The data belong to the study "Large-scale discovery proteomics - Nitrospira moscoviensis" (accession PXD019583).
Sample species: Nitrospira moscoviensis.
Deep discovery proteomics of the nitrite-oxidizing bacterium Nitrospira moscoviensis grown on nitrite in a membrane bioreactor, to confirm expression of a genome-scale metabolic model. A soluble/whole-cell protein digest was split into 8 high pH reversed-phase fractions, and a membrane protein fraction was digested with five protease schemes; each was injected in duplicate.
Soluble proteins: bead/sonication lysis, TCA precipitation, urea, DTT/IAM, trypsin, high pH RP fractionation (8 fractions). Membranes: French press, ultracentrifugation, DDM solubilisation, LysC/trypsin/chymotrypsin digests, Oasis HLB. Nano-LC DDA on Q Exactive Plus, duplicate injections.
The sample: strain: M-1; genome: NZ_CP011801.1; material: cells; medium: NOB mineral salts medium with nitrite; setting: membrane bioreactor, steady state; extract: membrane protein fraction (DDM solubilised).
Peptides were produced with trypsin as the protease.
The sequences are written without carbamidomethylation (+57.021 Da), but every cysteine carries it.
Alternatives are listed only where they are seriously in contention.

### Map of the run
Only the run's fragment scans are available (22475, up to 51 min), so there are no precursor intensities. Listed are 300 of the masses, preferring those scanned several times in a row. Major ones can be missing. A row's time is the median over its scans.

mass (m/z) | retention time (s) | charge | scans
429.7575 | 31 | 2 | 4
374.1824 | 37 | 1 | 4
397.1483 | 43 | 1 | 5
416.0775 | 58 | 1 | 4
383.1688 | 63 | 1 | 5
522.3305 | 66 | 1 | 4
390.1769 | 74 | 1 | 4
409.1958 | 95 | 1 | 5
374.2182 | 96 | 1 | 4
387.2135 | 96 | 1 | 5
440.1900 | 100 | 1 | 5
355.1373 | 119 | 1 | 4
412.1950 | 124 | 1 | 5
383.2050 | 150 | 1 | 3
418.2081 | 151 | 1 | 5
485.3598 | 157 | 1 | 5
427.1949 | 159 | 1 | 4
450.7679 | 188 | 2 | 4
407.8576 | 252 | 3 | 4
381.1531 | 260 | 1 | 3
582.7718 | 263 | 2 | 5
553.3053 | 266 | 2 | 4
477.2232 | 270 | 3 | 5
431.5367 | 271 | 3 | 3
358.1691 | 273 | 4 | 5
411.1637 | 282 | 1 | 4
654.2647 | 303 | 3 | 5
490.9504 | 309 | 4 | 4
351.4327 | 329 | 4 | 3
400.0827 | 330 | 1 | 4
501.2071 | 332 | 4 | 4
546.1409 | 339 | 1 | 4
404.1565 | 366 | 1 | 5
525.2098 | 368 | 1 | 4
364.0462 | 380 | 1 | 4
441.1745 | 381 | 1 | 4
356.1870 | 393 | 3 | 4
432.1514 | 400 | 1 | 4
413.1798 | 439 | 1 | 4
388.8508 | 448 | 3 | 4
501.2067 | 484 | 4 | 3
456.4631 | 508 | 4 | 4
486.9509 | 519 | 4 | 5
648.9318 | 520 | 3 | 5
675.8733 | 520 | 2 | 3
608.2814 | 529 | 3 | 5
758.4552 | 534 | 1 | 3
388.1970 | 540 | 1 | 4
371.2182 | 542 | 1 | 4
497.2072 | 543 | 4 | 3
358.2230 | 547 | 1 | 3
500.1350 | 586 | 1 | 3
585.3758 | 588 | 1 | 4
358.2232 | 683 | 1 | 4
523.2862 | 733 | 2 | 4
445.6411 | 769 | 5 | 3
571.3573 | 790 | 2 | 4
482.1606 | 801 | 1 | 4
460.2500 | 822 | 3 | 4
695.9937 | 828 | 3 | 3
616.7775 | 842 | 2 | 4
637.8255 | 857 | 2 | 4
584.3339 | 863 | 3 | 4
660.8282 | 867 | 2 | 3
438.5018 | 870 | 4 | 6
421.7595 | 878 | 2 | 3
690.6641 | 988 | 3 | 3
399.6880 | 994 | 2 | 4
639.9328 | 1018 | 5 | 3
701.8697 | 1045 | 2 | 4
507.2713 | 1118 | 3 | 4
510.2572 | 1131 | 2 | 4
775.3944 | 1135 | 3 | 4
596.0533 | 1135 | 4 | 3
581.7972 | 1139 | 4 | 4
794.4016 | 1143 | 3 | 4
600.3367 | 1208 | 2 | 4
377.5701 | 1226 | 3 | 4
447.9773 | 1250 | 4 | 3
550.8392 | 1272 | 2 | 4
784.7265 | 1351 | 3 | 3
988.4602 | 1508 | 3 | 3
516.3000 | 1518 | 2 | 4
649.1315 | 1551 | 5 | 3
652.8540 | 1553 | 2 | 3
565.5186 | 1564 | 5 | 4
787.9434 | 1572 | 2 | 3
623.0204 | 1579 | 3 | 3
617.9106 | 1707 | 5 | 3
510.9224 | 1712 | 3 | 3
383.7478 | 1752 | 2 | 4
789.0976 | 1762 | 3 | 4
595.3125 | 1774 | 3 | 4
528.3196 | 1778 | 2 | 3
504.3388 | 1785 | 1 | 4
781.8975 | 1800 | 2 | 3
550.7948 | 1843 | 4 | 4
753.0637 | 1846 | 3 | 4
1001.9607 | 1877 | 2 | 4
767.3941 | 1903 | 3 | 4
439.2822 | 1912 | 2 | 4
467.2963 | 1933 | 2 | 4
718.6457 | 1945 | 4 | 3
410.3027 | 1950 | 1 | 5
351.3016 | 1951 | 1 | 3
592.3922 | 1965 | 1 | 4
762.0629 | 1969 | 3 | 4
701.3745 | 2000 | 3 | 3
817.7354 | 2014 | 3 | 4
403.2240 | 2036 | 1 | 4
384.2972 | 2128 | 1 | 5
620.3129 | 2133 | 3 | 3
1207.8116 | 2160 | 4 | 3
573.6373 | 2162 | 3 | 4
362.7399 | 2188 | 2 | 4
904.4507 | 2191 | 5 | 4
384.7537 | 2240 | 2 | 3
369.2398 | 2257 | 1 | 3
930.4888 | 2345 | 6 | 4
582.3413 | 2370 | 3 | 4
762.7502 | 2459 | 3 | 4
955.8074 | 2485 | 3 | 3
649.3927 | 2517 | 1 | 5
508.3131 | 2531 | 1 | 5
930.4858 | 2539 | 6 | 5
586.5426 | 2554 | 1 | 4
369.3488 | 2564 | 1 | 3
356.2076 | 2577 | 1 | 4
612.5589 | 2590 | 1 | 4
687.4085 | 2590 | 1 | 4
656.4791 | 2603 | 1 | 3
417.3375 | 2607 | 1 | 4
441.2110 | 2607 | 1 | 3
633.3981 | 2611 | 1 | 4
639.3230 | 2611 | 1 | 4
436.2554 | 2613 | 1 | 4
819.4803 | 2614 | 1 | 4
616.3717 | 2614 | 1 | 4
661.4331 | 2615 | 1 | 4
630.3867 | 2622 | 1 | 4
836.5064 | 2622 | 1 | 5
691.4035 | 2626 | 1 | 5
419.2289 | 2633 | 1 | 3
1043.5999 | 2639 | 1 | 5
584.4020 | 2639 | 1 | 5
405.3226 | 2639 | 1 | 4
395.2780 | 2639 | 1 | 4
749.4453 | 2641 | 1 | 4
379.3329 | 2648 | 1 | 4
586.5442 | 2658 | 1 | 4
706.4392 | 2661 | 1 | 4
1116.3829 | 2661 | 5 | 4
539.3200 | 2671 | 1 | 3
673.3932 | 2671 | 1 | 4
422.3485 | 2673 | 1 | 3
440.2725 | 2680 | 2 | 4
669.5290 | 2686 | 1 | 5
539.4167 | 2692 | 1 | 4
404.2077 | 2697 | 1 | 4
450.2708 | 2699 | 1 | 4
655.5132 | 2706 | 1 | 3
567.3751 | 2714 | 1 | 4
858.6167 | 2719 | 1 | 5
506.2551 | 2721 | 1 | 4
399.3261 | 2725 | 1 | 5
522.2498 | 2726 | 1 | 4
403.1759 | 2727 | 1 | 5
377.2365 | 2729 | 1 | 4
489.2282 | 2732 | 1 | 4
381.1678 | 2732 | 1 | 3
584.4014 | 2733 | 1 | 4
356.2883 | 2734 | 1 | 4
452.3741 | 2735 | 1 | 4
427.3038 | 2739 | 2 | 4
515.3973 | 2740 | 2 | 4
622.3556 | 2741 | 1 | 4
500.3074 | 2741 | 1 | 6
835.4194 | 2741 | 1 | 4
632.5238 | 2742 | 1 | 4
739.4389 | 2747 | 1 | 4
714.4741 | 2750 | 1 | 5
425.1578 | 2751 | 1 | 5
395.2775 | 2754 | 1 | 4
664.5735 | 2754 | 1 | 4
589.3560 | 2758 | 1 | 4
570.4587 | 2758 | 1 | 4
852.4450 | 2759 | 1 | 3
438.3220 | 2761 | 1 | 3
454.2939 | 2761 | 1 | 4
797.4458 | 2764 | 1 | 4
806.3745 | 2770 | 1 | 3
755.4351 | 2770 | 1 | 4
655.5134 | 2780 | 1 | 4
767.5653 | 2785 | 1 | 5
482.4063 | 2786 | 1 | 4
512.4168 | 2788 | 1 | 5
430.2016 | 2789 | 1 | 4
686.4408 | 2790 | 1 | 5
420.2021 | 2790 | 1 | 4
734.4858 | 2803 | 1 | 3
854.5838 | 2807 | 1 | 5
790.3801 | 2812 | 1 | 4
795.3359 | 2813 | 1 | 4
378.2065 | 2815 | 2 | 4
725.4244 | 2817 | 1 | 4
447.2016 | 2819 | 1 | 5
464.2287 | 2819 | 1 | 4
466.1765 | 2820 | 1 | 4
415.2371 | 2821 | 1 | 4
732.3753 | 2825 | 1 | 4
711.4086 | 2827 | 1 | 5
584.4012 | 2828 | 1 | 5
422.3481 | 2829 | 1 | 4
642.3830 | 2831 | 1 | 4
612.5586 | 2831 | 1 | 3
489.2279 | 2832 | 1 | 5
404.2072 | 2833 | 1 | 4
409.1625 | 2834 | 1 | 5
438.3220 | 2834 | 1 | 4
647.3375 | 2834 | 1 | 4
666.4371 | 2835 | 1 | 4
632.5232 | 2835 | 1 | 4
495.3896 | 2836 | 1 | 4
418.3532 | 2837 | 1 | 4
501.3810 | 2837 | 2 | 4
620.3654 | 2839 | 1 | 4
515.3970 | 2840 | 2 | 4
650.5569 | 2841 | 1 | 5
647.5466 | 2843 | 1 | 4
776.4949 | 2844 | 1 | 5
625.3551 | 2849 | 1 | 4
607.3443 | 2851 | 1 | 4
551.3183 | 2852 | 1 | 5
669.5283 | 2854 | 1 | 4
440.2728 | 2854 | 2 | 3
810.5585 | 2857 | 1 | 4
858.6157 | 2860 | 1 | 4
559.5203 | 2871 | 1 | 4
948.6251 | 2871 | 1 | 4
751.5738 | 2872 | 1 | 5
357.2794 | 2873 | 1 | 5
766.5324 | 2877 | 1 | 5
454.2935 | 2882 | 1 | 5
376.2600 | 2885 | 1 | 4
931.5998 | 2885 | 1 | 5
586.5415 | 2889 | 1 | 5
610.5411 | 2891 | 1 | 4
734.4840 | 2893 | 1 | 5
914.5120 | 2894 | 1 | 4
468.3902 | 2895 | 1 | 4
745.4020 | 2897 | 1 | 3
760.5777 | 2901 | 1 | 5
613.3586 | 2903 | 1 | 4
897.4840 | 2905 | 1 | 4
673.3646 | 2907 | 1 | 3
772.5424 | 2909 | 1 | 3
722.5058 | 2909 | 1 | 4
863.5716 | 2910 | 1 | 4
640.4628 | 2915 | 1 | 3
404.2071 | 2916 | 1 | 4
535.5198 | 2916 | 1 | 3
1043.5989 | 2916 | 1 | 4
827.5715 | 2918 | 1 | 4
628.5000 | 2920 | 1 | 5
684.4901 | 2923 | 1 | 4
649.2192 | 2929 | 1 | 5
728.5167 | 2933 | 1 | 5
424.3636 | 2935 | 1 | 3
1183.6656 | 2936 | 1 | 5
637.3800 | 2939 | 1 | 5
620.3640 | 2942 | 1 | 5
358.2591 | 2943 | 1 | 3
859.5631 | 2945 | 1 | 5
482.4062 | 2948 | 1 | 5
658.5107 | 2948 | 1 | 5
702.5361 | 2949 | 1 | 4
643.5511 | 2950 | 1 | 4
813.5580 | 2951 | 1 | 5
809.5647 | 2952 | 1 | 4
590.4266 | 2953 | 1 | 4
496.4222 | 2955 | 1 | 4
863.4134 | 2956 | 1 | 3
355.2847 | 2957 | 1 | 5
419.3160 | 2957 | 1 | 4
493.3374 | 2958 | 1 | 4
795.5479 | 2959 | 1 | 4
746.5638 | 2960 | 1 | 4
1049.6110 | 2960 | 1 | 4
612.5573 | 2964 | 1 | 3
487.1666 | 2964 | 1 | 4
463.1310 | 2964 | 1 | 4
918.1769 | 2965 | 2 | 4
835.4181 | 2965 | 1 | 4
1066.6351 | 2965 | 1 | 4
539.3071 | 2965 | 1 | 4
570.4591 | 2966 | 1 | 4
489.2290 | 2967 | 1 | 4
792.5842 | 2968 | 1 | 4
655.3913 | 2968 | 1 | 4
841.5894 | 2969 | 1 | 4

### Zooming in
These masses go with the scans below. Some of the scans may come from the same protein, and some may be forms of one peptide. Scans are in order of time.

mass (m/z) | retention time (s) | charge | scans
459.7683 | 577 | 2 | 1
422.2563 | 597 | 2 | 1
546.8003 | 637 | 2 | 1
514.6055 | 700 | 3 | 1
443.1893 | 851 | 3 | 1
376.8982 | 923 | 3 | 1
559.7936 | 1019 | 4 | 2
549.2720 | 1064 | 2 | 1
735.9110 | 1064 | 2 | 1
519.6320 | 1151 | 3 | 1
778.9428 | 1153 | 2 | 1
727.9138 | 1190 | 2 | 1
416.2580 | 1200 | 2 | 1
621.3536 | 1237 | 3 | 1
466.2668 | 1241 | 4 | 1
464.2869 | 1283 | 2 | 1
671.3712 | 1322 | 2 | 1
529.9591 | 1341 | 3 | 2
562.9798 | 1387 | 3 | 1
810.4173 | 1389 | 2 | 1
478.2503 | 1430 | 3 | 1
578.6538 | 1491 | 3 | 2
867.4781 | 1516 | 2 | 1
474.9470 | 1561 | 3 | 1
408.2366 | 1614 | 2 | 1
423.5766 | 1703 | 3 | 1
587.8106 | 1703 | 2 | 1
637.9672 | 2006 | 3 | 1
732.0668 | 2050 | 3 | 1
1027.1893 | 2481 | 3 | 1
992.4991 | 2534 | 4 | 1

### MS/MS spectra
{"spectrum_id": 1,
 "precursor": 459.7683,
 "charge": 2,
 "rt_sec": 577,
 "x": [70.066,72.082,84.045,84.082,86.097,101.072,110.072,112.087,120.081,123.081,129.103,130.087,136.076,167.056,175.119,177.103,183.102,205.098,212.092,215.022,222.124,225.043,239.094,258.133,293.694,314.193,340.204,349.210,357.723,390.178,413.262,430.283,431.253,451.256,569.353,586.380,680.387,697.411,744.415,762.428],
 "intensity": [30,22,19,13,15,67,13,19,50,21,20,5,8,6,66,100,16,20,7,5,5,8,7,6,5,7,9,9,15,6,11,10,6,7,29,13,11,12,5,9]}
Ion assignments:
y1+ +R 175.119
y5+ 586.380
y5++ 293.694
y6++ +Q 357.723
y7++ +F 431.253
b2+ +GF 205.098
b4+ +QG 390.178
b7+ +VVR 744.415
y2-NH3+ 314.193
y3-NH3+ 413.262
y5-NH3+ 569.353
y6-NH3+ 697.411
y6-NH3++ 349.210
a2+ 177.103
p-NH3++ 451.256
imm. V 72.082
imm. Q-NH3 84.045
imm. Q 101.072
imm. R-NH3 112.087
imm. F 120.081
Top hit: GFQGVVRR
Match confidence: 99%
Source protein: Large ribosomal subunit protein uL3 (rplC, A0A0K2G9U3)

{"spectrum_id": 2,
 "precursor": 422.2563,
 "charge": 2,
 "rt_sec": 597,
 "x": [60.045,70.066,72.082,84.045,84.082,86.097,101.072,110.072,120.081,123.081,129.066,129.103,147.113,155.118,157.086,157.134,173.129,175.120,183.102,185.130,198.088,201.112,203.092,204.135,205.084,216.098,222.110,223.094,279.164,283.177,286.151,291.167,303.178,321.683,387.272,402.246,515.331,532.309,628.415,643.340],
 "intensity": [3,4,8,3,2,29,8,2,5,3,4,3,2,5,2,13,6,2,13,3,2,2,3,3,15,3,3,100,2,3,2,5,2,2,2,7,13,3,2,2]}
Ion assignments:
y1+ +R 175.120
y2+ +Q 303.178
y3+ +V 402.246
y4+ +L 515.331
y2-NH3+ 286.151
a1+ 60.045
imm. V 72.082
imm. Q-NH3 84.045
imm. L/I 86.097
imm. Q 101.072
Top hit: SGLALVQR
Match confidence: 75%

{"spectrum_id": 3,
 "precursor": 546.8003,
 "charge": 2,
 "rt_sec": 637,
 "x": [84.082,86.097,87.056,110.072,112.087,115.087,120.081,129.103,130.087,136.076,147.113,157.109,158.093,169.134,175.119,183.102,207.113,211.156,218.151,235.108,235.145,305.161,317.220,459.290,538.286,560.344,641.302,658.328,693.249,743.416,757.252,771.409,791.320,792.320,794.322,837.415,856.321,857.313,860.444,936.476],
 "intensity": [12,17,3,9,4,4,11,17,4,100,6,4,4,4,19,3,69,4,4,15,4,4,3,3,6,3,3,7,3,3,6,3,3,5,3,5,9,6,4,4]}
Ion assignments:
y1+ +R 175.119
y7+ 837.415
y8+ +V 936.476
b6+ 658.328
b7+ +I 771.409
y1-H2O+ 157.109
y1-NH3+ 158.093
y2-NH3+ 305.161
b4-NH3++ 207.113
b6-NH3+ 641.302
a7+ 743.416
p-NH3++ 538.286
imm. L/I 86.097
imm. N 87.056
imm. R-NH3 112.087
imm. F 120.081
Top hit: RVSSNNIFR
Match confidence: 99%
Source protein: HTH cro/C1-type domain-containing protein (NITMOv2_2029, A0A0K2GBW7)

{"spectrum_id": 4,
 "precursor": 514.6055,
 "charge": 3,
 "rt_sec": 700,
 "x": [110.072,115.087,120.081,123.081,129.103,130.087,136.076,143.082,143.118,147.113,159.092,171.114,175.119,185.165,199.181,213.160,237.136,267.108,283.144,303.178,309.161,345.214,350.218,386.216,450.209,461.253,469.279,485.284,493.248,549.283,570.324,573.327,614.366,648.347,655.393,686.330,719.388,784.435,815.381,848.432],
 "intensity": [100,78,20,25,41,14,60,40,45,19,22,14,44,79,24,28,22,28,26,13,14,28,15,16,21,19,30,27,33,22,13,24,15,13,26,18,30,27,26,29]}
Ion assignments: -
Top hit: unknown

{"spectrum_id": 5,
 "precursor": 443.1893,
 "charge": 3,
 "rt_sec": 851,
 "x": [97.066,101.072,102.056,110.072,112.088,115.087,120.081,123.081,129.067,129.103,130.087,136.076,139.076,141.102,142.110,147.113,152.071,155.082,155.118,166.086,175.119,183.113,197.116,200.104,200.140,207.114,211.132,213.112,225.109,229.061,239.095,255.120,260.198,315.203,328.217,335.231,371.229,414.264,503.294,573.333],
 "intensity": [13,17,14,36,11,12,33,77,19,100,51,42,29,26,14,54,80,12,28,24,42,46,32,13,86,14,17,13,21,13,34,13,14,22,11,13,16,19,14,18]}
Ion assignments: -
Top hit: unassigned

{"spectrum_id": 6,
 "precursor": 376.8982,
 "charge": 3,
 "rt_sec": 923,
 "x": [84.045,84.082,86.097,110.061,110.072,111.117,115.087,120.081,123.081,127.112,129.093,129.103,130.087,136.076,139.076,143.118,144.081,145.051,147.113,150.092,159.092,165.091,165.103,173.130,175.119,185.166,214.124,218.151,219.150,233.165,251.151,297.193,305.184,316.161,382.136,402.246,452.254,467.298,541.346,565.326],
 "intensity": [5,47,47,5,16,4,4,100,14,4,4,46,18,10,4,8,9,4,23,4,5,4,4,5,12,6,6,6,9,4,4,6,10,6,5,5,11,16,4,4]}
Ion assignments:
y1+ +K 147.113
y2+ +A 218.151
y3+ +S 305.184
y4+ +F 452.254
b5+ 467.298
y1-H2O+ 129.103
y1-NH3+ 130.087
a2+ 143.118
internal KPA 297.193
imm. K-NH3 84.082
imm. L/I 86.097
imm. F 120.081
Top hit: GIKPAPLFSAK
Match confidence: 99%
Source protein: Uncharacterized protein (NITMOv2_1264, A0A0K2GAR3)

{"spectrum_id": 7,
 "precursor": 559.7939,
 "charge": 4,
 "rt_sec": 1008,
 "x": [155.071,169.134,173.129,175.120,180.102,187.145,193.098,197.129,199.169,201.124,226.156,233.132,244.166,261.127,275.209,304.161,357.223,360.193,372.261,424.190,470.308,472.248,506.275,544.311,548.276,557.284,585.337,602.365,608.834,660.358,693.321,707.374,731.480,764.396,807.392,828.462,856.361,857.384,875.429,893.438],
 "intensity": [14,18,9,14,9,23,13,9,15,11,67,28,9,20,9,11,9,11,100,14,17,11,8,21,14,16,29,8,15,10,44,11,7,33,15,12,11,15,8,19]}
Ion assignments: -
Top hit: none found

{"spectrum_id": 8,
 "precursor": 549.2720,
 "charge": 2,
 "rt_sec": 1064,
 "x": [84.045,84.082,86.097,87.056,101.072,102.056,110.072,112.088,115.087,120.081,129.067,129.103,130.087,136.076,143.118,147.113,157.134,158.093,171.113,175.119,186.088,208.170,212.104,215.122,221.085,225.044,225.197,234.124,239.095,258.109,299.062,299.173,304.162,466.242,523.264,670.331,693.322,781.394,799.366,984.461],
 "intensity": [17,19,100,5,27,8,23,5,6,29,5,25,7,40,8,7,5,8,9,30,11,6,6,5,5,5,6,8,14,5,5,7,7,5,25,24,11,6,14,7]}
Ion assignments:
y1+ +R 175.119
y4+ +GYA 466.242
y5+ +G 523.264
y6+ +F 670.331
y9+ +GQE 984.461
b2+ +LG 171.113
b3+ +Q 299.173
y1-NH3+ 158.093
a2+ 143.118
internal GQ 186.088
internal QE 258.109
imm. E-H2O 84.045
imm. L/I 86.097
imm. Q 101.072
imm. E 102.056
imm. R-NH3 112.088
imm. F 120.081
imm. Y 136.076
Top hit: LGQEFGGYAR
Match confidence: 99%
Source protein: Fumarate hydratase class II (fumC, A0A0K2GC26)

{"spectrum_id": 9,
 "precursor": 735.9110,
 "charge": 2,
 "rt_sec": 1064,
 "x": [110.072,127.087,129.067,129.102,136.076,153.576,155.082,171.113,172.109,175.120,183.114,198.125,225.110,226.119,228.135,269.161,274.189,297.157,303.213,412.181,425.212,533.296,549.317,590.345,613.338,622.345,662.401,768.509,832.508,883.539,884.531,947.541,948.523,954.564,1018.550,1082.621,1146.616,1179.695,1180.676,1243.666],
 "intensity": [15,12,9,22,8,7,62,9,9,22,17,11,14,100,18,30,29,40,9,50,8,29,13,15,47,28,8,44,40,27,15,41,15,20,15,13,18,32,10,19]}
Ion assignments:
y2+ +RK 303.213
y4+ +M(+15.99)V 549.317
y5+ +I 662.401
y7+ +GL 832.508
y8+ +N(+0.98) 947.541
y11+ +GAA 1146.616
y12+ +P 1243.666
y12++ 622.345
b2+ +GA 129.067
b3+ +V 228.135
y1-H2O+ 129.102
y7-CH4SO+ 768.509
y8-CH4SO+ 883.539
y12-CH4SO++ 590.345
internal PGA 226.119
internal PGAA 297.157
internal PGAAN(+0.98) 412.181
Top hit: GAVPGAAN(+0.98)GLIM(+15.99)VRK
Match confidence: 99%
Source protein: Large ribosomal subunit protein uL3 (rplC, A0A0K2G9U3)

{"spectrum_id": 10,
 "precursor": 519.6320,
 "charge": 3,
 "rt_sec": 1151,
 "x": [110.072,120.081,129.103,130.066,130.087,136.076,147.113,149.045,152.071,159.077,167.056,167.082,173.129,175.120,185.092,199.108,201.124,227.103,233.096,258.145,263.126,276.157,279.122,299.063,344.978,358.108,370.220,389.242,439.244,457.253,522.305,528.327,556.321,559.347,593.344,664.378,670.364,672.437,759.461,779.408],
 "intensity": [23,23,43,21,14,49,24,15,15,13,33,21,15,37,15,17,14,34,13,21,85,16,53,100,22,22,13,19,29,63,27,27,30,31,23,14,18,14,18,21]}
Ion assignments:
y1+ +K 147.113
y2+ +E 276.157
y3+ +L 389.242
y5+ +GL 559.347
y6+ +L 672.437
y7+ +S 759.461
b4+ 370.220
b5+ +S 457.253
b6+ +V 556.321
b7+ +N 670.364
y1-H2O+ 129.103
y1-NH3+ 130.087
y2-H2O+ 258.145
y2-NH3++ 130.066
b5-H2O+ 439.244
a6+ 528.327
Top hit: RAAASVNQSLGLLEK
Match confidence: 99%
Source protein: Fumarate hydratase class II (fumC, A0A0K2GC26)

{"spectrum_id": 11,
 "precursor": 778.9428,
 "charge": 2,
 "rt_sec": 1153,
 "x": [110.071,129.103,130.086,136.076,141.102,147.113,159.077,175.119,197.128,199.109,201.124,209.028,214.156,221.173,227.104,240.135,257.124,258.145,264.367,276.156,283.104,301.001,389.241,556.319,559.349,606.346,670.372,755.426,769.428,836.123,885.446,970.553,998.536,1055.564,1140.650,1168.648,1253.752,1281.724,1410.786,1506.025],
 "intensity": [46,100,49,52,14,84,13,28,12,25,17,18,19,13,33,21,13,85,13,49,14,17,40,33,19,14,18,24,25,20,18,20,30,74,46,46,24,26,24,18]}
The same neutral mass as scan 10, at another charge and at about the same time. Recurring here: scan 10's b6+, b7+, y1+, y2+, y3+ and y5+.
Ion assignments:
y1+ +K 147.113
y2+ +E 276.156
y3+ +L 389.241
y5+ +GL 559.349
b6+ 556.319
b7+ +N 670.372
b9+ +QS 885.446
b10+ +L 998.536
b11+ +G 1055.564
b12+ +L 1168.648
b13+ +L 1281.724
b14+ +E 1410.786
y1-H2O+ 129.103
y1-NH3+ 130.086
y2-H2O+ 258.145
a12+ 1140.650
internal AS 159.077
internal SL 201.124
Top hit: RAAASVNQSLGLLEK
Match confidence: 99%
Source protein: Fumarate hydratase class II (fumC, A0A0K2GC26)

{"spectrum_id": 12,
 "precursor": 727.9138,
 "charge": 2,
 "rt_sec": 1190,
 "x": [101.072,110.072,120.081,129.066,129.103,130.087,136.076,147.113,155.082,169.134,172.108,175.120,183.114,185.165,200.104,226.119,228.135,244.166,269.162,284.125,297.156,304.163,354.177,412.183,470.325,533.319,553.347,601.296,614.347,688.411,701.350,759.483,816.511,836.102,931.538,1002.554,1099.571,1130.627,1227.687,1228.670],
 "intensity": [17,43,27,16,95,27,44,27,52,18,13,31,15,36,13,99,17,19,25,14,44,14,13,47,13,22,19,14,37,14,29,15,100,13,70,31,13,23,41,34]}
Against scan 9, the neutral mass is about 15.99 Da lighter. Recurring here: that scan's b2+ and b3+. Shifted by that mass: scan 9's y4+ to 533.319, y7+ to 816.511, y8+ to 931.538, y11+ to 1130.627, y12+ to 1227.687.
Ion assignments:
y1+ +K 147.113
y4+ +MVR 533.319
y6+ +LI 759.483
y7+ +G 816.511
y8+ +N(+0.98) 931.538
y11+ +GAA 1130.627
y12+ +P 1227.687
y12++ 614.347
b2+ +GA 129.066
b3+ +V 228.135
y1-H2O+ 129.103
y1-NH3+ 130.087
a2+ 101.072
internal GAA 200.104
internal PGA 226.119
internal PGAA 297.156
internal PGAAN(+0.98) 412.183
Top hit: GAVPGAAN(+0.98)GLIMVRK
Match confidence: 99%
Source protein: Large ribosomal subunit protein uL3 (rplC, A0A0K2G9U3)

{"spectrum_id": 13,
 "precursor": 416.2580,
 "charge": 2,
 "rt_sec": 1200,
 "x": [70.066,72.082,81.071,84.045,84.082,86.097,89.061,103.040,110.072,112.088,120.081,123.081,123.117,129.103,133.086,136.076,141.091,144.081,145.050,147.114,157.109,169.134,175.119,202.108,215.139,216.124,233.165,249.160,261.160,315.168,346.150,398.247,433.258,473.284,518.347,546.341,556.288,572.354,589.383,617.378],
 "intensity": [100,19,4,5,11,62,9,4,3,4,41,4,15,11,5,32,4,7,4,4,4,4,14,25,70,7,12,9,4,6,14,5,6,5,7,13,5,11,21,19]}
Ion assignments: -
Top hit: unassigned

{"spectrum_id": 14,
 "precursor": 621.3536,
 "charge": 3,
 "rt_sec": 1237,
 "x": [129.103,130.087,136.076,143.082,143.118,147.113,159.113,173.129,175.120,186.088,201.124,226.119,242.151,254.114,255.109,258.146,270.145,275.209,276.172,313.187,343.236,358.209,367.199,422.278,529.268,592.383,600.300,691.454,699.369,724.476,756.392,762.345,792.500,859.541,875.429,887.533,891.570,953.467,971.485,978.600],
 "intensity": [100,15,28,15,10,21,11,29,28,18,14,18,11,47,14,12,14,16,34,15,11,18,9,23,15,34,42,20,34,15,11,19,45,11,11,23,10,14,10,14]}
Ion assignments:
y1+ +K 147.113
y2+ +K 275.209
y3+ +F 422.278
y5+ +GI 592.383
y6+ +V 691.454
y7+ +T 792.500
y8+ +V 891.570
y9+ +S 978.600
b5+ 529.268
b6+ +A 600.300
b7+ +V 699.369
b8+ +G 756.392
b10+ +QS 971.485
y1-H2O+ 129.103
y1-NH3+ 130.087
b2-H2O+ 226.119
b10-H2O+ 953.467
internal TVG 258.146
Top hit: KDGEVAVGQSVTVGIFKK
Match confidence: 99%
Source protein: Large ribosomal subunit protein uL3 (rplC, A0A0K2G9U3)

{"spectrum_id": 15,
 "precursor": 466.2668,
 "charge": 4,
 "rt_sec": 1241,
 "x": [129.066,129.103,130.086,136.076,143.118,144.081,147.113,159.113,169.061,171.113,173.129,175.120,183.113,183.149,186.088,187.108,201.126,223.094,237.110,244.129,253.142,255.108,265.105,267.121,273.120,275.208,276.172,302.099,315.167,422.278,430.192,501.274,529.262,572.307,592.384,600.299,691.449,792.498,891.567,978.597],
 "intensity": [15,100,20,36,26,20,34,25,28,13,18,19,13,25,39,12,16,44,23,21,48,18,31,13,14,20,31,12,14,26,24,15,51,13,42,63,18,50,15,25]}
The same neutral mass as scan 14, at another charge and at about the same time. Recurring here: that scan's y1+, y2+, y3+, y5+, y6+, y7+, y8+ and y9+.
Ion assignments:
y1+ +K 147.113
y2+ +K 275.208
y3+ +F 422.278
y5+ +GI 592.384
y6+ +V 691.449
y7+ +T 792.498
y8+ +V 891.567
y9+ +S 978.597
b2+ +KD 244.129
b4+ +GE 430.192
b5+ +V 529.262
b6+ +A 600.299
y1-H2O+ 129.103
y1-NH3+ 130.086
a6+ 572.307
internal GQS-H2O 255.108
internal GQS 273.120
internal DGE 302.099
internal QSV 315.167
Top hit: KDGEVAVGQSVTVGIFKK
Match confidence: 99%
Source protein: Large ribosomal subunit protein uL3 (rplC, A0A0K2G9U3)

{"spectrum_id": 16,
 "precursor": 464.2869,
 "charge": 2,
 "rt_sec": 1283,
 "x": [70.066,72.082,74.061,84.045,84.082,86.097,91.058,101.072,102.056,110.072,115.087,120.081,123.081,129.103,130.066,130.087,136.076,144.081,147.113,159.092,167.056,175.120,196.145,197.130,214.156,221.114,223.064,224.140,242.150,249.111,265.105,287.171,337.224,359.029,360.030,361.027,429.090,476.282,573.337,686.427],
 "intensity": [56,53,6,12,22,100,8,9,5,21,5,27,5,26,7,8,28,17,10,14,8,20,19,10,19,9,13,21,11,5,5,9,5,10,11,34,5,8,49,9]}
Ion assignments:
y1+ +R 175.120
y4+ +SLT 476.282
y5+ +P 573.337
y5++ 287.171
y6+ +I 686.427
b2+ +QL 242.150
b2-H2O+ 224.140
b3-H2O+ 337.224
a1+ 101.072
a2+ 214.156
imm. P 70.066
imm. T 74.061
imm. Q-NH3 84.045
imm. L/I 86.097
Top hit: QLIPSLTR
Match confidence: 99%
Source protein: Fumarate hydratase class II (fumC, A0A0K2GC26)

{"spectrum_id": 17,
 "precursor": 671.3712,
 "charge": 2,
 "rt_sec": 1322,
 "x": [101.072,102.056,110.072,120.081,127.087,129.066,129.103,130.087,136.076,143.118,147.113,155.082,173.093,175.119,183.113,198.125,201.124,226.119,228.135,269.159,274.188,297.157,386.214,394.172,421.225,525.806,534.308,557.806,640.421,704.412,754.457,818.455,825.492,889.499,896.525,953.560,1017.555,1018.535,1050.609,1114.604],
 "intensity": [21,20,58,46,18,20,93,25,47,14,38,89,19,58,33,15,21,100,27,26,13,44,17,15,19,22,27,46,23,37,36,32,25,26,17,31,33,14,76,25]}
Against scan 9, the neutral mass is about 129.08 Da lighter. The peaks in common include that scan's b2+ and b3+. Shifted by that mass, divided by the ion's charge: that scan's y8+ to 818.455 (y7+ here), y11+ to 1017.555 (y10+ here), y12+ to 1114.604 (y11+ here), y12++ to 557.806 (y11++ here).
Ion assignments:
y1+ +R 175.119
y2+ +V 274.188
y3+ +M(+15.99) 421.225
y4+ +I 534.308
y6+ +GL 704.412
y7+ +N 818.455
y8+ +A 889.499
y10+ +GA 1017.555
y11+ +P 1114.604
y11++ 557.806
b2+ +GA 129.066
b3+ +V 228.135
y7-CH4SO+ 754.457
y8-CH4SO+ 825.492
y10-CH4SO+ 953.560
y11-CH4SO+ 1050.609
y11-CH4SO++ 525.806
a2+ 101.072
internal PGA 226.119
internal PGAA 297.157
Top hit: GAVPGAANGLIM(+15.99)VR
Match confidence: 99%
Source protein: Large ribosomal subunit protein uL3 (rplC, A0A0K2G9U3)

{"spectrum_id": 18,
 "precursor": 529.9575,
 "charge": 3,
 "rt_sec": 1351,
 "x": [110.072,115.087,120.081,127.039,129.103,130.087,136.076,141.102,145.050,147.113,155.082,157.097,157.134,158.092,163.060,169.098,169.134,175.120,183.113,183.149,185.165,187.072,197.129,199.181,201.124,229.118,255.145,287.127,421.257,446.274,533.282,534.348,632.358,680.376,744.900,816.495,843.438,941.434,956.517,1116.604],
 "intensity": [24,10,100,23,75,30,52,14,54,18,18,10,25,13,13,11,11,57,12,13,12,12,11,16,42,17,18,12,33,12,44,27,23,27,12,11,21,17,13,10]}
Ion assignments:
y1+ +R 175.120
y3+ +FV 421.257
y4+ +L 534.348
y9+ 1116.604
y11++ +SR 680.376
y12++ +E 744.900
b2+ +VE 229.118
b8+ 941.434
y1-NH3+ 158.092
a2+ 201.124
imm. F 120.081
Top hit: VESRPEENLLFVR
Match confidence: 99%
Source protein: Large ribosomal subunit protein uL3 (rplC, A0A0K2G9U3)

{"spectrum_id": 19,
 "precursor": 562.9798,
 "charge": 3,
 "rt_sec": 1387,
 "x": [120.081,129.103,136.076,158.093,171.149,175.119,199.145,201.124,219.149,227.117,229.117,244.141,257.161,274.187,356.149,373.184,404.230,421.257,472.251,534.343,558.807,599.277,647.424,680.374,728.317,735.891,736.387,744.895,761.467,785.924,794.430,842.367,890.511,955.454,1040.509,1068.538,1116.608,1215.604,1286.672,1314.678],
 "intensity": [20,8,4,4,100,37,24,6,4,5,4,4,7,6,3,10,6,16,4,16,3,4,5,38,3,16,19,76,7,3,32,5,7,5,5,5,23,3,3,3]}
Relative to scan 18, this peptide measures about 99.07 Da heavier. The peaks in common include scan 18's y1+, y3+, y4+, y9+, y11++ and y12++. Shifted by that mass: that scan's b8+ to 1040.509 (b9+ here).
Ion assignments:
y1+ +R 175.119
y2+ +V 274.187
y3+ +F 421.257
y4+ +L 534.343
y5+ +L 647.424
y6+ +N 761.467
y7+ +E 890.511
y9+ +PE 1116.608
y9++ 558.807
y11++ +SR 680.374
y12++ +E 744.895
y13++ +V 794.430
b2+ +VV 199.145
b9+ 1040.509
y1-NH3+ 158.093
y2-NH3+ 257.161
y3-NH3+ 404.230
y12-H2O++ 735.891
y12-NH3++ 736.387
y13-NH3++ 785.924
a2+ 171.149
internal VE-CO 201.124
internal VE 229.117
internal SR 244.141
internal PEE 356.149
internal ESR 373.184
internal VESR 472.251
imm. F 120.081
Top hit: VVESRPEENLLFVR
Match confidence: 99%
Source protein: Large ribosomal subunit protein uL3 (rplC, A0A0K2G9U3)

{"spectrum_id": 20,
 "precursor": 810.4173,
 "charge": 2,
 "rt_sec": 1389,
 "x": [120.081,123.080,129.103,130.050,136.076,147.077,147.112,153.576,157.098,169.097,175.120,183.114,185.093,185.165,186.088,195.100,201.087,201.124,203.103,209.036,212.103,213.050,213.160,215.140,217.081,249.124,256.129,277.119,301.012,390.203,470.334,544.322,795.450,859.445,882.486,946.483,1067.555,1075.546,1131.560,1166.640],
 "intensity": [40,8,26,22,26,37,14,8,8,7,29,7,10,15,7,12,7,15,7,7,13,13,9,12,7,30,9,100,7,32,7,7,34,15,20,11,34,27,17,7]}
Ion assignments:
y1+ +R 175.120
y4+ +QQL 544.322
y7+ +PAM(+15.99) 859.445
y8+ +S 946.483
y10+ +GQ 1131.560
b2+ +FE 277.119
b3+ +L 390.203
y7-CH4SO+ 795.450
y8-CH4SO+ 882.486
a2+ 249.124
internal SPA 256.129
imm. F 120.081
Top hit: FELVGQSPAM(+15.99)QQLR
Match confidence: 99%
Source protein: Nitrogen assimilation regulatory protein NtrX (ntrX, A0A0K2G9K9)

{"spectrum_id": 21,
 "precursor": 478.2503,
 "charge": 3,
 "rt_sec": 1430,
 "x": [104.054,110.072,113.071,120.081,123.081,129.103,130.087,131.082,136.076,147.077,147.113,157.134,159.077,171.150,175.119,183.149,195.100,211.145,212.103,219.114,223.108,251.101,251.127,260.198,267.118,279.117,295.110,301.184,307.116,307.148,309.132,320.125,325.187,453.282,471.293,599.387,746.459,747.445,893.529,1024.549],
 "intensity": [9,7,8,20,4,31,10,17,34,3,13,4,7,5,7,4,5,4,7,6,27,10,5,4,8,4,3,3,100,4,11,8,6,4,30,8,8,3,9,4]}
Ion assignments:
y1+ +K 147.113
y2+ +L 260.198
y4+ +PN 471.293
y5+ +K 599.387
y6+ +F 746.459
y7+ +F 893.529
b2+ +AS 159.077
y1-H2O+ 129.103
y1-NH3+ 130.087
y4-H2O+ 453.282
a2+ 131.082
internal PNL 325.187
imm. M 104.054
imm. F 120.081
imm. Y 136.076
Top hit: ASSYMFFKPNLK
Match confidence: 99%
Source protein: Lipoprotein (NITMOv2_2289, A0A0K2GCM1)

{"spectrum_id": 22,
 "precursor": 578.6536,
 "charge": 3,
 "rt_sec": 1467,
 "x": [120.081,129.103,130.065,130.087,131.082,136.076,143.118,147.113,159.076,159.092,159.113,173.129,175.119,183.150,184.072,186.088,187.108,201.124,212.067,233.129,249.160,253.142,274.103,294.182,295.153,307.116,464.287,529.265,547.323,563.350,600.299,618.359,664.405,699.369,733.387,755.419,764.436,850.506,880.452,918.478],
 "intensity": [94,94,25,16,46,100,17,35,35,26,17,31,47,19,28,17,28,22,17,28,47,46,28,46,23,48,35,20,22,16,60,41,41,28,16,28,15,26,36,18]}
Relative to scan 15, the neutral mass is about 128.10 Da lighter. Shared peaks include scan 15's b5+, b6+ and y1+. Shifted by that mass: scan 15's y3+ to 294.182 (y2+ here), y5+ to 464.287 (y4+ here), y7+ to 664.405 (y6+ here), y9+ to 850.506 (y8+ here).
Ion assignments:
y1+ +K 147.113
y2+ +F 294.182
y4+ +GI 464.287
y6+ +TV 664.405
y8+ +SV 850.506
b5+ 529.265
b6+ +A 600.299
b7+ +V 699.369
y1-H2O+ 129.103
y1-NH3+ 130.087
imm. F 120.081
Top hit: KDGEVAVGQSVTVGIFK
Match confidence: 99%
Source protein: Large ribosomal subunit protein uL3 (rplC, A0A0K2G9U3)
Likely co-fragmented peptide: NNPYSGWYHAATTVR [z=3] - y1+ 175.119, y5+ 547.323, y6+ 618.359, y7+ 755.419, y8+ 918.478

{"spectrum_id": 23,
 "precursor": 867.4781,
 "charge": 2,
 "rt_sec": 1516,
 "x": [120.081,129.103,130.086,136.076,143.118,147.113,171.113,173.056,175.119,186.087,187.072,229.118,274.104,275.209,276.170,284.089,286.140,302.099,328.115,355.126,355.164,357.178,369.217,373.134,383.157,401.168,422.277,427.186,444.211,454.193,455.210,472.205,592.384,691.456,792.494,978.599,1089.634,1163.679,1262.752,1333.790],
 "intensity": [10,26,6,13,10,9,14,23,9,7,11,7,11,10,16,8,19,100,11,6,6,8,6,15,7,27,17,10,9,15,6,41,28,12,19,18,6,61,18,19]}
Relative to scan 15, this peptide measures about 128.10 Da lighter. Shared peaks include scan 15's y1+, y2+, y3+, y5+, y6+, y7+ and y9+. Shifted by that mass: scan 15's b4+ to 302.099 (b3+ here), b5+ to 401.168 (b4+ here), b6+ to 472.205 (b5+ here).
Ion assignments:
y1+ +K 147.113
y2+ +K 275.209
y3+ +F 422.277
y5+ +GI 592.384
y6+ +V 691.456
y7+ +T 792.494
y9+ +SV 978.599
y11+ +GQ 1163.679
y12+ +V 1262.752
y13+ +A 1333.790
b2+ +DG 173.056
b3+ +E 302.099
b4+ +V 401.168
b5+ +A 472.205
y1-H2O+ 129.103
y1-NH3+ 130.086
y10-NH3+ 1089.634
b3-H2O+ 284.089
b4-H2O+ 383.157
b5-H2O+ 454.193
a3+ 274.104
a5+ 444.211
internal VA-CO 143.118
internal VA 171.113
internal GQ 186.087
internal GE 187.072
internal EV 229.118
internal FK 276.170
internal GEV 286.140
internal GEVA 357.178
imm. F 120.081
Top hit: DGEVAVGQSVTVGIFKK
Match confidence: 99%
Source protein: Large ribosomal subunit protein uL3 (rplC, A0A0K2G9U3)

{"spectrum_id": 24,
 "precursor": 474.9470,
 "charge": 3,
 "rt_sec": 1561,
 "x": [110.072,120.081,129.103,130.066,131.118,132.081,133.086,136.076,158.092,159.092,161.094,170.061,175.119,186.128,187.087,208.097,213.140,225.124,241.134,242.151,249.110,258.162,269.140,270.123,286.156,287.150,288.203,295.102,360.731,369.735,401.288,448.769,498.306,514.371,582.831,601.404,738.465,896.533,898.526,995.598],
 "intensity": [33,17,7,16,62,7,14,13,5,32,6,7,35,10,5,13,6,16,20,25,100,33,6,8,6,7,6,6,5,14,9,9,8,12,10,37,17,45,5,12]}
Ion assignments:
y1+ +R 175.119
y2+ +L 288.203
y3+ +L 401.288
y4+ +I 514.371
y5+ +S 601.404
y6+ +H 738.465
y6++ 369.735
y8+ +GT 896.533
y8++ 448.769
y9+ +V 995.598
y9++ 498.306
b2+ +LQ 242.151
y1-NH3+ 158.092
y6-H2O++ 360.731
y10-NH3++ 582.831
b2-NH3+ 225.124
internal WV-CO 258.162
internal WV 286.156
imm. H 110.072
imm. W 159.092
Top hit: LQWVGTHSILLR
Match confidence: 99%
Source protein: Nuclear transport factor 2 family protein (NITMOv2_4187, A0A0K2GIX1)

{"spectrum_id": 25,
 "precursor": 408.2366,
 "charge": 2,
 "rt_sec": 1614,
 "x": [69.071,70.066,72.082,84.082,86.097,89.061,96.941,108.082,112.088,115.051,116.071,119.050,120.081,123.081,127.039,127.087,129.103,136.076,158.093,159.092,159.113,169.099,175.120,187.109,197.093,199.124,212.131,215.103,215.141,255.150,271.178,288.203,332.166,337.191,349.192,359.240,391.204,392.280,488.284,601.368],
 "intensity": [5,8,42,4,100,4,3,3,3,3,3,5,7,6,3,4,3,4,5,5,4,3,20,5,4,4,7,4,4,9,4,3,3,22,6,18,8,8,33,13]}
Ion assignments:
y1+ +R 175.120
y2+ +L 288.203
y3+ +A 359.240
y4+ +E 488.284
y5+ +L 601.368
b2+ +DV 215.103
y1-NH3+ 158.093
y2-NH3+ 271.178
b2-H2O+ 197.093
a2+ 187.109
imm. V 72.082
imm. L/I 86.097
imm. R-NH3 112.088
Top hit: DVLEALR
Match confidence: 45%
Competing matches: DLVEALR (confidence 25%)

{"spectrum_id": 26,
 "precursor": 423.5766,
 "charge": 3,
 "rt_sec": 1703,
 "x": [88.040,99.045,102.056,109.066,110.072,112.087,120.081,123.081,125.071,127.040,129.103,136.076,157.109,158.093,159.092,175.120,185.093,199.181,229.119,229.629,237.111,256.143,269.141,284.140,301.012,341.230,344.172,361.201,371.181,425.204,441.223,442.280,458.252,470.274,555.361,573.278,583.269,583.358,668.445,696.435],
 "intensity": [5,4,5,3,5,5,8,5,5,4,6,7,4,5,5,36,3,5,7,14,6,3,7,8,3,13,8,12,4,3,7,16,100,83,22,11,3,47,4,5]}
Ion assignments:
y1+ +R 175.120
y2+ +W 361.201
y3+ +P 458.252
y3++ 229.629
y4+ +D 573.278
b3+ +RLA 341.230
b4+ +E 470.274
b5+ +L 583.358
b6+ +L 696.435
y1-H2O+ 157.109
y1-NH3+ 158.093
y2-NH3+ 344.172
y3-NH3+ 441.223
a4+ 442.280
a5+ 555.361
a6+ 668.445
internal LD 229.119
internal PW-CO 256.143
internal PW 284.140
imm. D 88.040
imm. E 102.056
imm. R-NH3 112.087
imm. W 159.092
Top hit: RLAELLDPWR
Match confidence: 99%
Source protein: Fumarate hydratase class II (fumC, A0A0K2GC26)

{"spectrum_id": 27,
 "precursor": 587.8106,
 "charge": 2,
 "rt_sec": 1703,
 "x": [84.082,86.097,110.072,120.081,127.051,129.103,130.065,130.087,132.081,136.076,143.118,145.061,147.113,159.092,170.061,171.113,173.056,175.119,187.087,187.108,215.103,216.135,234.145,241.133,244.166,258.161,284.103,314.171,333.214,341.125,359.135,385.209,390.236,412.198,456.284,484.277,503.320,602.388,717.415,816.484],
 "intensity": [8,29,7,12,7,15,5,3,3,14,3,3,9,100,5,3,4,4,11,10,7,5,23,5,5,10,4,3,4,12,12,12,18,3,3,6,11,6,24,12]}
Ion assignments:
y1+ +K 147.113
y2+ +S 234.145
y3+ +V 333.214
y4+ +G 390.236
y5+ +I 503.320
y6+ +V 602.388
y7+ +D 717.415
y8+ +V 816.484
b2+ +GD 173.056
b3+ +W 359.135
y1-H2O+ 129.103
y1-NH3+ 130.087
y2-H2O+ 216.135
b3-H2O+ 341.125
a2+ 145.061
internal IG-CO 143.118
internal IG 171.113
internal VS 187.108
internal VD 215.103
internal VDV 314.171
internal DVIG 385.209
imm. K-NH3 84.082
imm. L/I 86.097
imm. W 159.092
Top hit: GDWVDVIGVSK
Match confidence: 99%
Source protein: Large ribosomal subunit protein uL3 (rplC, A0A0K2G9U3)

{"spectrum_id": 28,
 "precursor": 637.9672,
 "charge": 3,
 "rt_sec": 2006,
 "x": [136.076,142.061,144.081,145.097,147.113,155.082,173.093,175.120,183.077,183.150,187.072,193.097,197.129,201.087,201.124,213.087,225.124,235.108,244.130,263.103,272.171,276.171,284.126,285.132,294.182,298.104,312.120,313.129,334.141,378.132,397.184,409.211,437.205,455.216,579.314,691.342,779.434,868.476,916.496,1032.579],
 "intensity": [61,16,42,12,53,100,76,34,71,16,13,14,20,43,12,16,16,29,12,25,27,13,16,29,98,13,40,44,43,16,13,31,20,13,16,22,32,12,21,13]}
Ion assignments:
y1+ +K 147.113
y2+ +F 294.182
y3+ +D 409.211
y5+ +AV 579.314
y7+ +SI 779.434
y8+ +H 916.496
b2+ +EA 201.087
y2-H2O+ 276.171
b2-H2O+ 183.077
b3-H2O+ 312.120
a2+ 173.093
internal ADF 334.141
internal DFD 378.132
Top hit: EAEADFDAFHSIAVDFK
Match confidence: 90%
Source protein: Nuclear transport factor 2 family protein (NITMOv2_4187, A0A0K2GIX1)

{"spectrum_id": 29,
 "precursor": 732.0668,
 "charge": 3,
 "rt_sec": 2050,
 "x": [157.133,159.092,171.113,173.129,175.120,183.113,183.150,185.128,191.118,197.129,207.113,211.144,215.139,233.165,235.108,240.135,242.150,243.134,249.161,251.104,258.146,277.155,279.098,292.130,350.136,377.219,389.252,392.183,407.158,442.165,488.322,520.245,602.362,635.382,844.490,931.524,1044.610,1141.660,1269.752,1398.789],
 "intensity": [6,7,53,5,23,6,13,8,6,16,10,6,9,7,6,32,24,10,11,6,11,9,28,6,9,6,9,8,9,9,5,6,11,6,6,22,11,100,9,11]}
Ion assignments:
y1+ +R 175.120
y3+ +TL 389.252
y4+ +V 488.322
y5+ +N 602.362
y7+ +LE 844.490
y8+ +S 931.524
y9+ +L 1044.610
y10+ +P 1141.660
y11+ +K 1269.752
y11++ 635.382
y12+ +E 1398.789
b2+ +LG 171.113
b3+ +A 242.150
b5+ +YD 520.245
internal PL-CO 183.150
internal TL-H2O 197.129
internal AY-CO 207.113
internal PL 211.144
internal TL 215.139
internal AY 235.108
internal EK-H2O 240.135
internal IE 243.134
internal YI-CO 249.161
internal YD-CO 251.104
internal EK 258.146
internal YI 277.155
internal YD 279.098
internal GAY 292.130
internal AYD 350.136
internal DYI 392.183
internal GAYD 407.158
internal YDY 442.165
Top hit: LGAYDYIEKPLSLENVTLR
Match confidence: 99%
Source protein: Nitrogen assimilation regulatory protein NtrX (ntrX, A0A0K2G9K9)

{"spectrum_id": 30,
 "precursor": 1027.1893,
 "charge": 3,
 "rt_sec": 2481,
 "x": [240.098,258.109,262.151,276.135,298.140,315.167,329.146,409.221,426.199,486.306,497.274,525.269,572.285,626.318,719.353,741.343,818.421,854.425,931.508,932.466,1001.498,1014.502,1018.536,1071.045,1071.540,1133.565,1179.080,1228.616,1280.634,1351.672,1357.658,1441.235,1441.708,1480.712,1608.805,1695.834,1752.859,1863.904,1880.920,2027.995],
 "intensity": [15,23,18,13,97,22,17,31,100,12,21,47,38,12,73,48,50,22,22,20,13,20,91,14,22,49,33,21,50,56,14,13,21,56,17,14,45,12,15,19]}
Ion assignments:
y2+ +SR 262.151
y3+ +F 409.221
y4+ +Y 572.285
y5+ +F 719.353
y6+ +V 818.421
y7+ +L 931.508
y8+ +S 1018.536
y9+ +D 1133.565
y10+ +F 1280.634
y11+ +A 1351.672
y12+ +E 1480.712
y13+ +K 1608.805
y14+ +S 1695.834
y15+ +G 1752.859
y16+ +Q 1880.920
y17+ +F 2027.995
y17++ 1014.502
y18++ +I 1071.045
y20++ +TD 1179.080
y21++ +V 1228.616
y16-NH3+ 1863.904
internal EQ-H2O 240.098
internal EQ 258.109
internal FQ 276.135
internal PAE 298.140
internal AEQ 329.146
internal PAEQ 426.199
internal PAEQV 525.269
internal PAEQVT 626.318
y18++ 13C 1071.540
Top hit: VVPAEQVTDIFQGSKEAFDSLVFYFSR
Match confidence: 99%
Source protein: Lipoprotein (NITMOv2_2289, A0A0K2GCM1)

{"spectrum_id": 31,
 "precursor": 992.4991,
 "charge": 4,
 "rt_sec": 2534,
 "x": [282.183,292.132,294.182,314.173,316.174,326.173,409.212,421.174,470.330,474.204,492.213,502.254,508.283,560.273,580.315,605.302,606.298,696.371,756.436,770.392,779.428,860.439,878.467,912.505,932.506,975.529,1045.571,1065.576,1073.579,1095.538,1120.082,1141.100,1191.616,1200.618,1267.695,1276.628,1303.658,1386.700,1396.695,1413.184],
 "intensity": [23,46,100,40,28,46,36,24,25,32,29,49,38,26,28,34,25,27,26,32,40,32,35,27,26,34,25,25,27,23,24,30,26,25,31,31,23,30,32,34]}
Ion assignments:
y2+ +FK 294.182
y3+ +D 409.212
y4+ +V 508.283
y7+ +SIA 779.428
y12+ 1396.695
y20+++ 770.392
b3+ +SGF 292.132
b4+ +E 421.174
b5+ +A 492.213
b6+ +L 605.302
y9-H2O+ 1045.571
b5-H2O+ 474.204
b23-H2O++ 1276.628
internal EAL 314.173
internal ALM 316.174
internal PLD 326.173
Top hit: SGFEALMLPLDQLELLQREAEADFDAFHSIAVDFK at M+1
Match confidence: 70%
Competing matches: SGFEALMLPLDQLELLQ(+0.98)REAEADFDAFHSIAVDFK (confidence 15%)
Source protein: Nuclear transport factor 2 family protein (NITMOv2_4187, A0A0K2GIX1)

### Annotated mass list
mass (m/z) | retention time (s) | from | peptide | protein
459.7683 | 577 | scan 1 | GFQGVVRR | rplC
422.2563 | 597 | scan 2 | SGLALVQR (uncertain) | -
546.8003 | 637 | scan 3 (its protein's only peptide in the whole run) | RVSSNNIFR | HTH cro/C1-type domain-containing protein (A0A0K2GBW7) (rests on one peptide)
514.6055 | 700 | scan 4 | not assigned | -
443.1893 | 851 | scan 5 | not assigned | -
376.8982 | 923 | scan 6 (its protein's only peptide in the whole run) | GIKPAPLFSAK | Uncharacterized protein (A0A0K2GAR3) (rests on one peptide)
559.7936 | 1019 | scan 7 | not assigned | -
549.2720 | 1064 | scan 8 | LGQEFGGYAR | fumC
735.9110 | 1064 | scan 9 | GAVPGAAN(+0.98)GLIM(+15.99)VRK | rplC
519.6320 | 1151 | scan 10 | RAAASVNQSLGLLEK | fumC
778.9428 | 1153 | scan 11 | RAAASVNQSLGLLEK | fumC
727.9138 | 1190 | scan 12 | GAVPGAAN(+0.98)GLIMVRK | rplC
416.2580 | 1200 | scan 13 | not assigned | -
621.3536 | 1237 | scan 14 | KDGEVAVGQSVTVGIFKK | rplC
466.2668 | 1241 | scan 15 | KDGEVAVGQSVTVGIFKK | rplC
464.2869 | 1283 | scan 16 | QLIPSLTR | fumC
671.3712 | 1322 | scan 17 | GAVPGAANGLIM(+15.99)VR | rplC
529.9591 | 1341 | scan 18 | VESRPEENLLFVR | rplC
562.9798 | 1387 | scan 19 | VVESRPEENLLFVR | rplC
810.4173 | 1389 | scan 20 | FELVGQSPAM(+15.99)QQLR | ntrX
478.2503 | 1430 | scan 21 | ASSYMFFKPNLK | Lipoprotein (A0A0K2GCM1)
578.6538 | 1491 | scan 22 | KDGEVAVGQSVTVGIFK | rplC
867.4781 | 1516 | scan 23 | DGEVAVGQSVTVGIFKK | rplC
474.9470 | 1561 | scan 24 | LQWVGTHSILLR | Nuclear transport factor 2 family protein (A0A0K2GIX1)
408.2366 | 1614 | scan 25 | DVLEALR (only a guess) | -
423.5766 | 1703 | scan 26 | RLAELLDPWR | fumC
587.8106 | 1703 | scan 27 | GDWVDVIGVSK | rplC
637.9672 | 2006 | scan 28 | EAEADFDAFHSIAVDFK | Nuclear transport factor 2 family protein (A0A0K2GIX1)
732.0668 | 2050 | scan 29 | LGAYDYIEKPLSLENVTLR | ntrX
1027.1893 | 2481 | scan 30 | VVPAEQVTDIFQGSKEAFDSLVFYFSR | Lipoprotein (A0A0K2GCM1)
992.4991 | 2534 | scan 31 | SGFEALMLPLDQLELLQREAEADFDAFHSIAVDFK at M+1 (uncertain) | Nuclear transport factor 2 family protein (A0A0K2GIX1)

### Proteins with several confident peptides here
- Scans 1, 9, 12, 14, 15, 17, 18, 19, 22, 23 and 27: 9 peptides of Large ribosomal subunit protein uL3 (rplC, A0A0K2G9U3). These scans cover residues 84-112, 115-122 and 174-202 of its 206 residues.
- Scans 8, 10, 11, 16 and 26: 4 peptides of Fumarate hydratase class II (fumC, A0A0K2GC26). These scans cover residues 68-82, 173-180, 211-220 and 463-472 of its 485 residues.
- Scans 20 and 29: 2 peptides of Nitrogen assimilation regulatory protein NtrX (ntrX, A0A0K2G9K9). These scans cover residues 95-113 and 138-151 of its 464 residues.
- Scans 21 and 30: 2 peptides of Lipoprotein (NITMOv2_2289, A0A0K2GCM1). These scans cover residues 77-103 and 171-182 of its 205 residues.
- Scans 24, 28 and 31: 3 peptides of Nuclear transport factor 2 family protein (NITMOv2_4187, A0A0K2GIX1). These scans cover residues 62-96 and 134-145 of its 172 residues.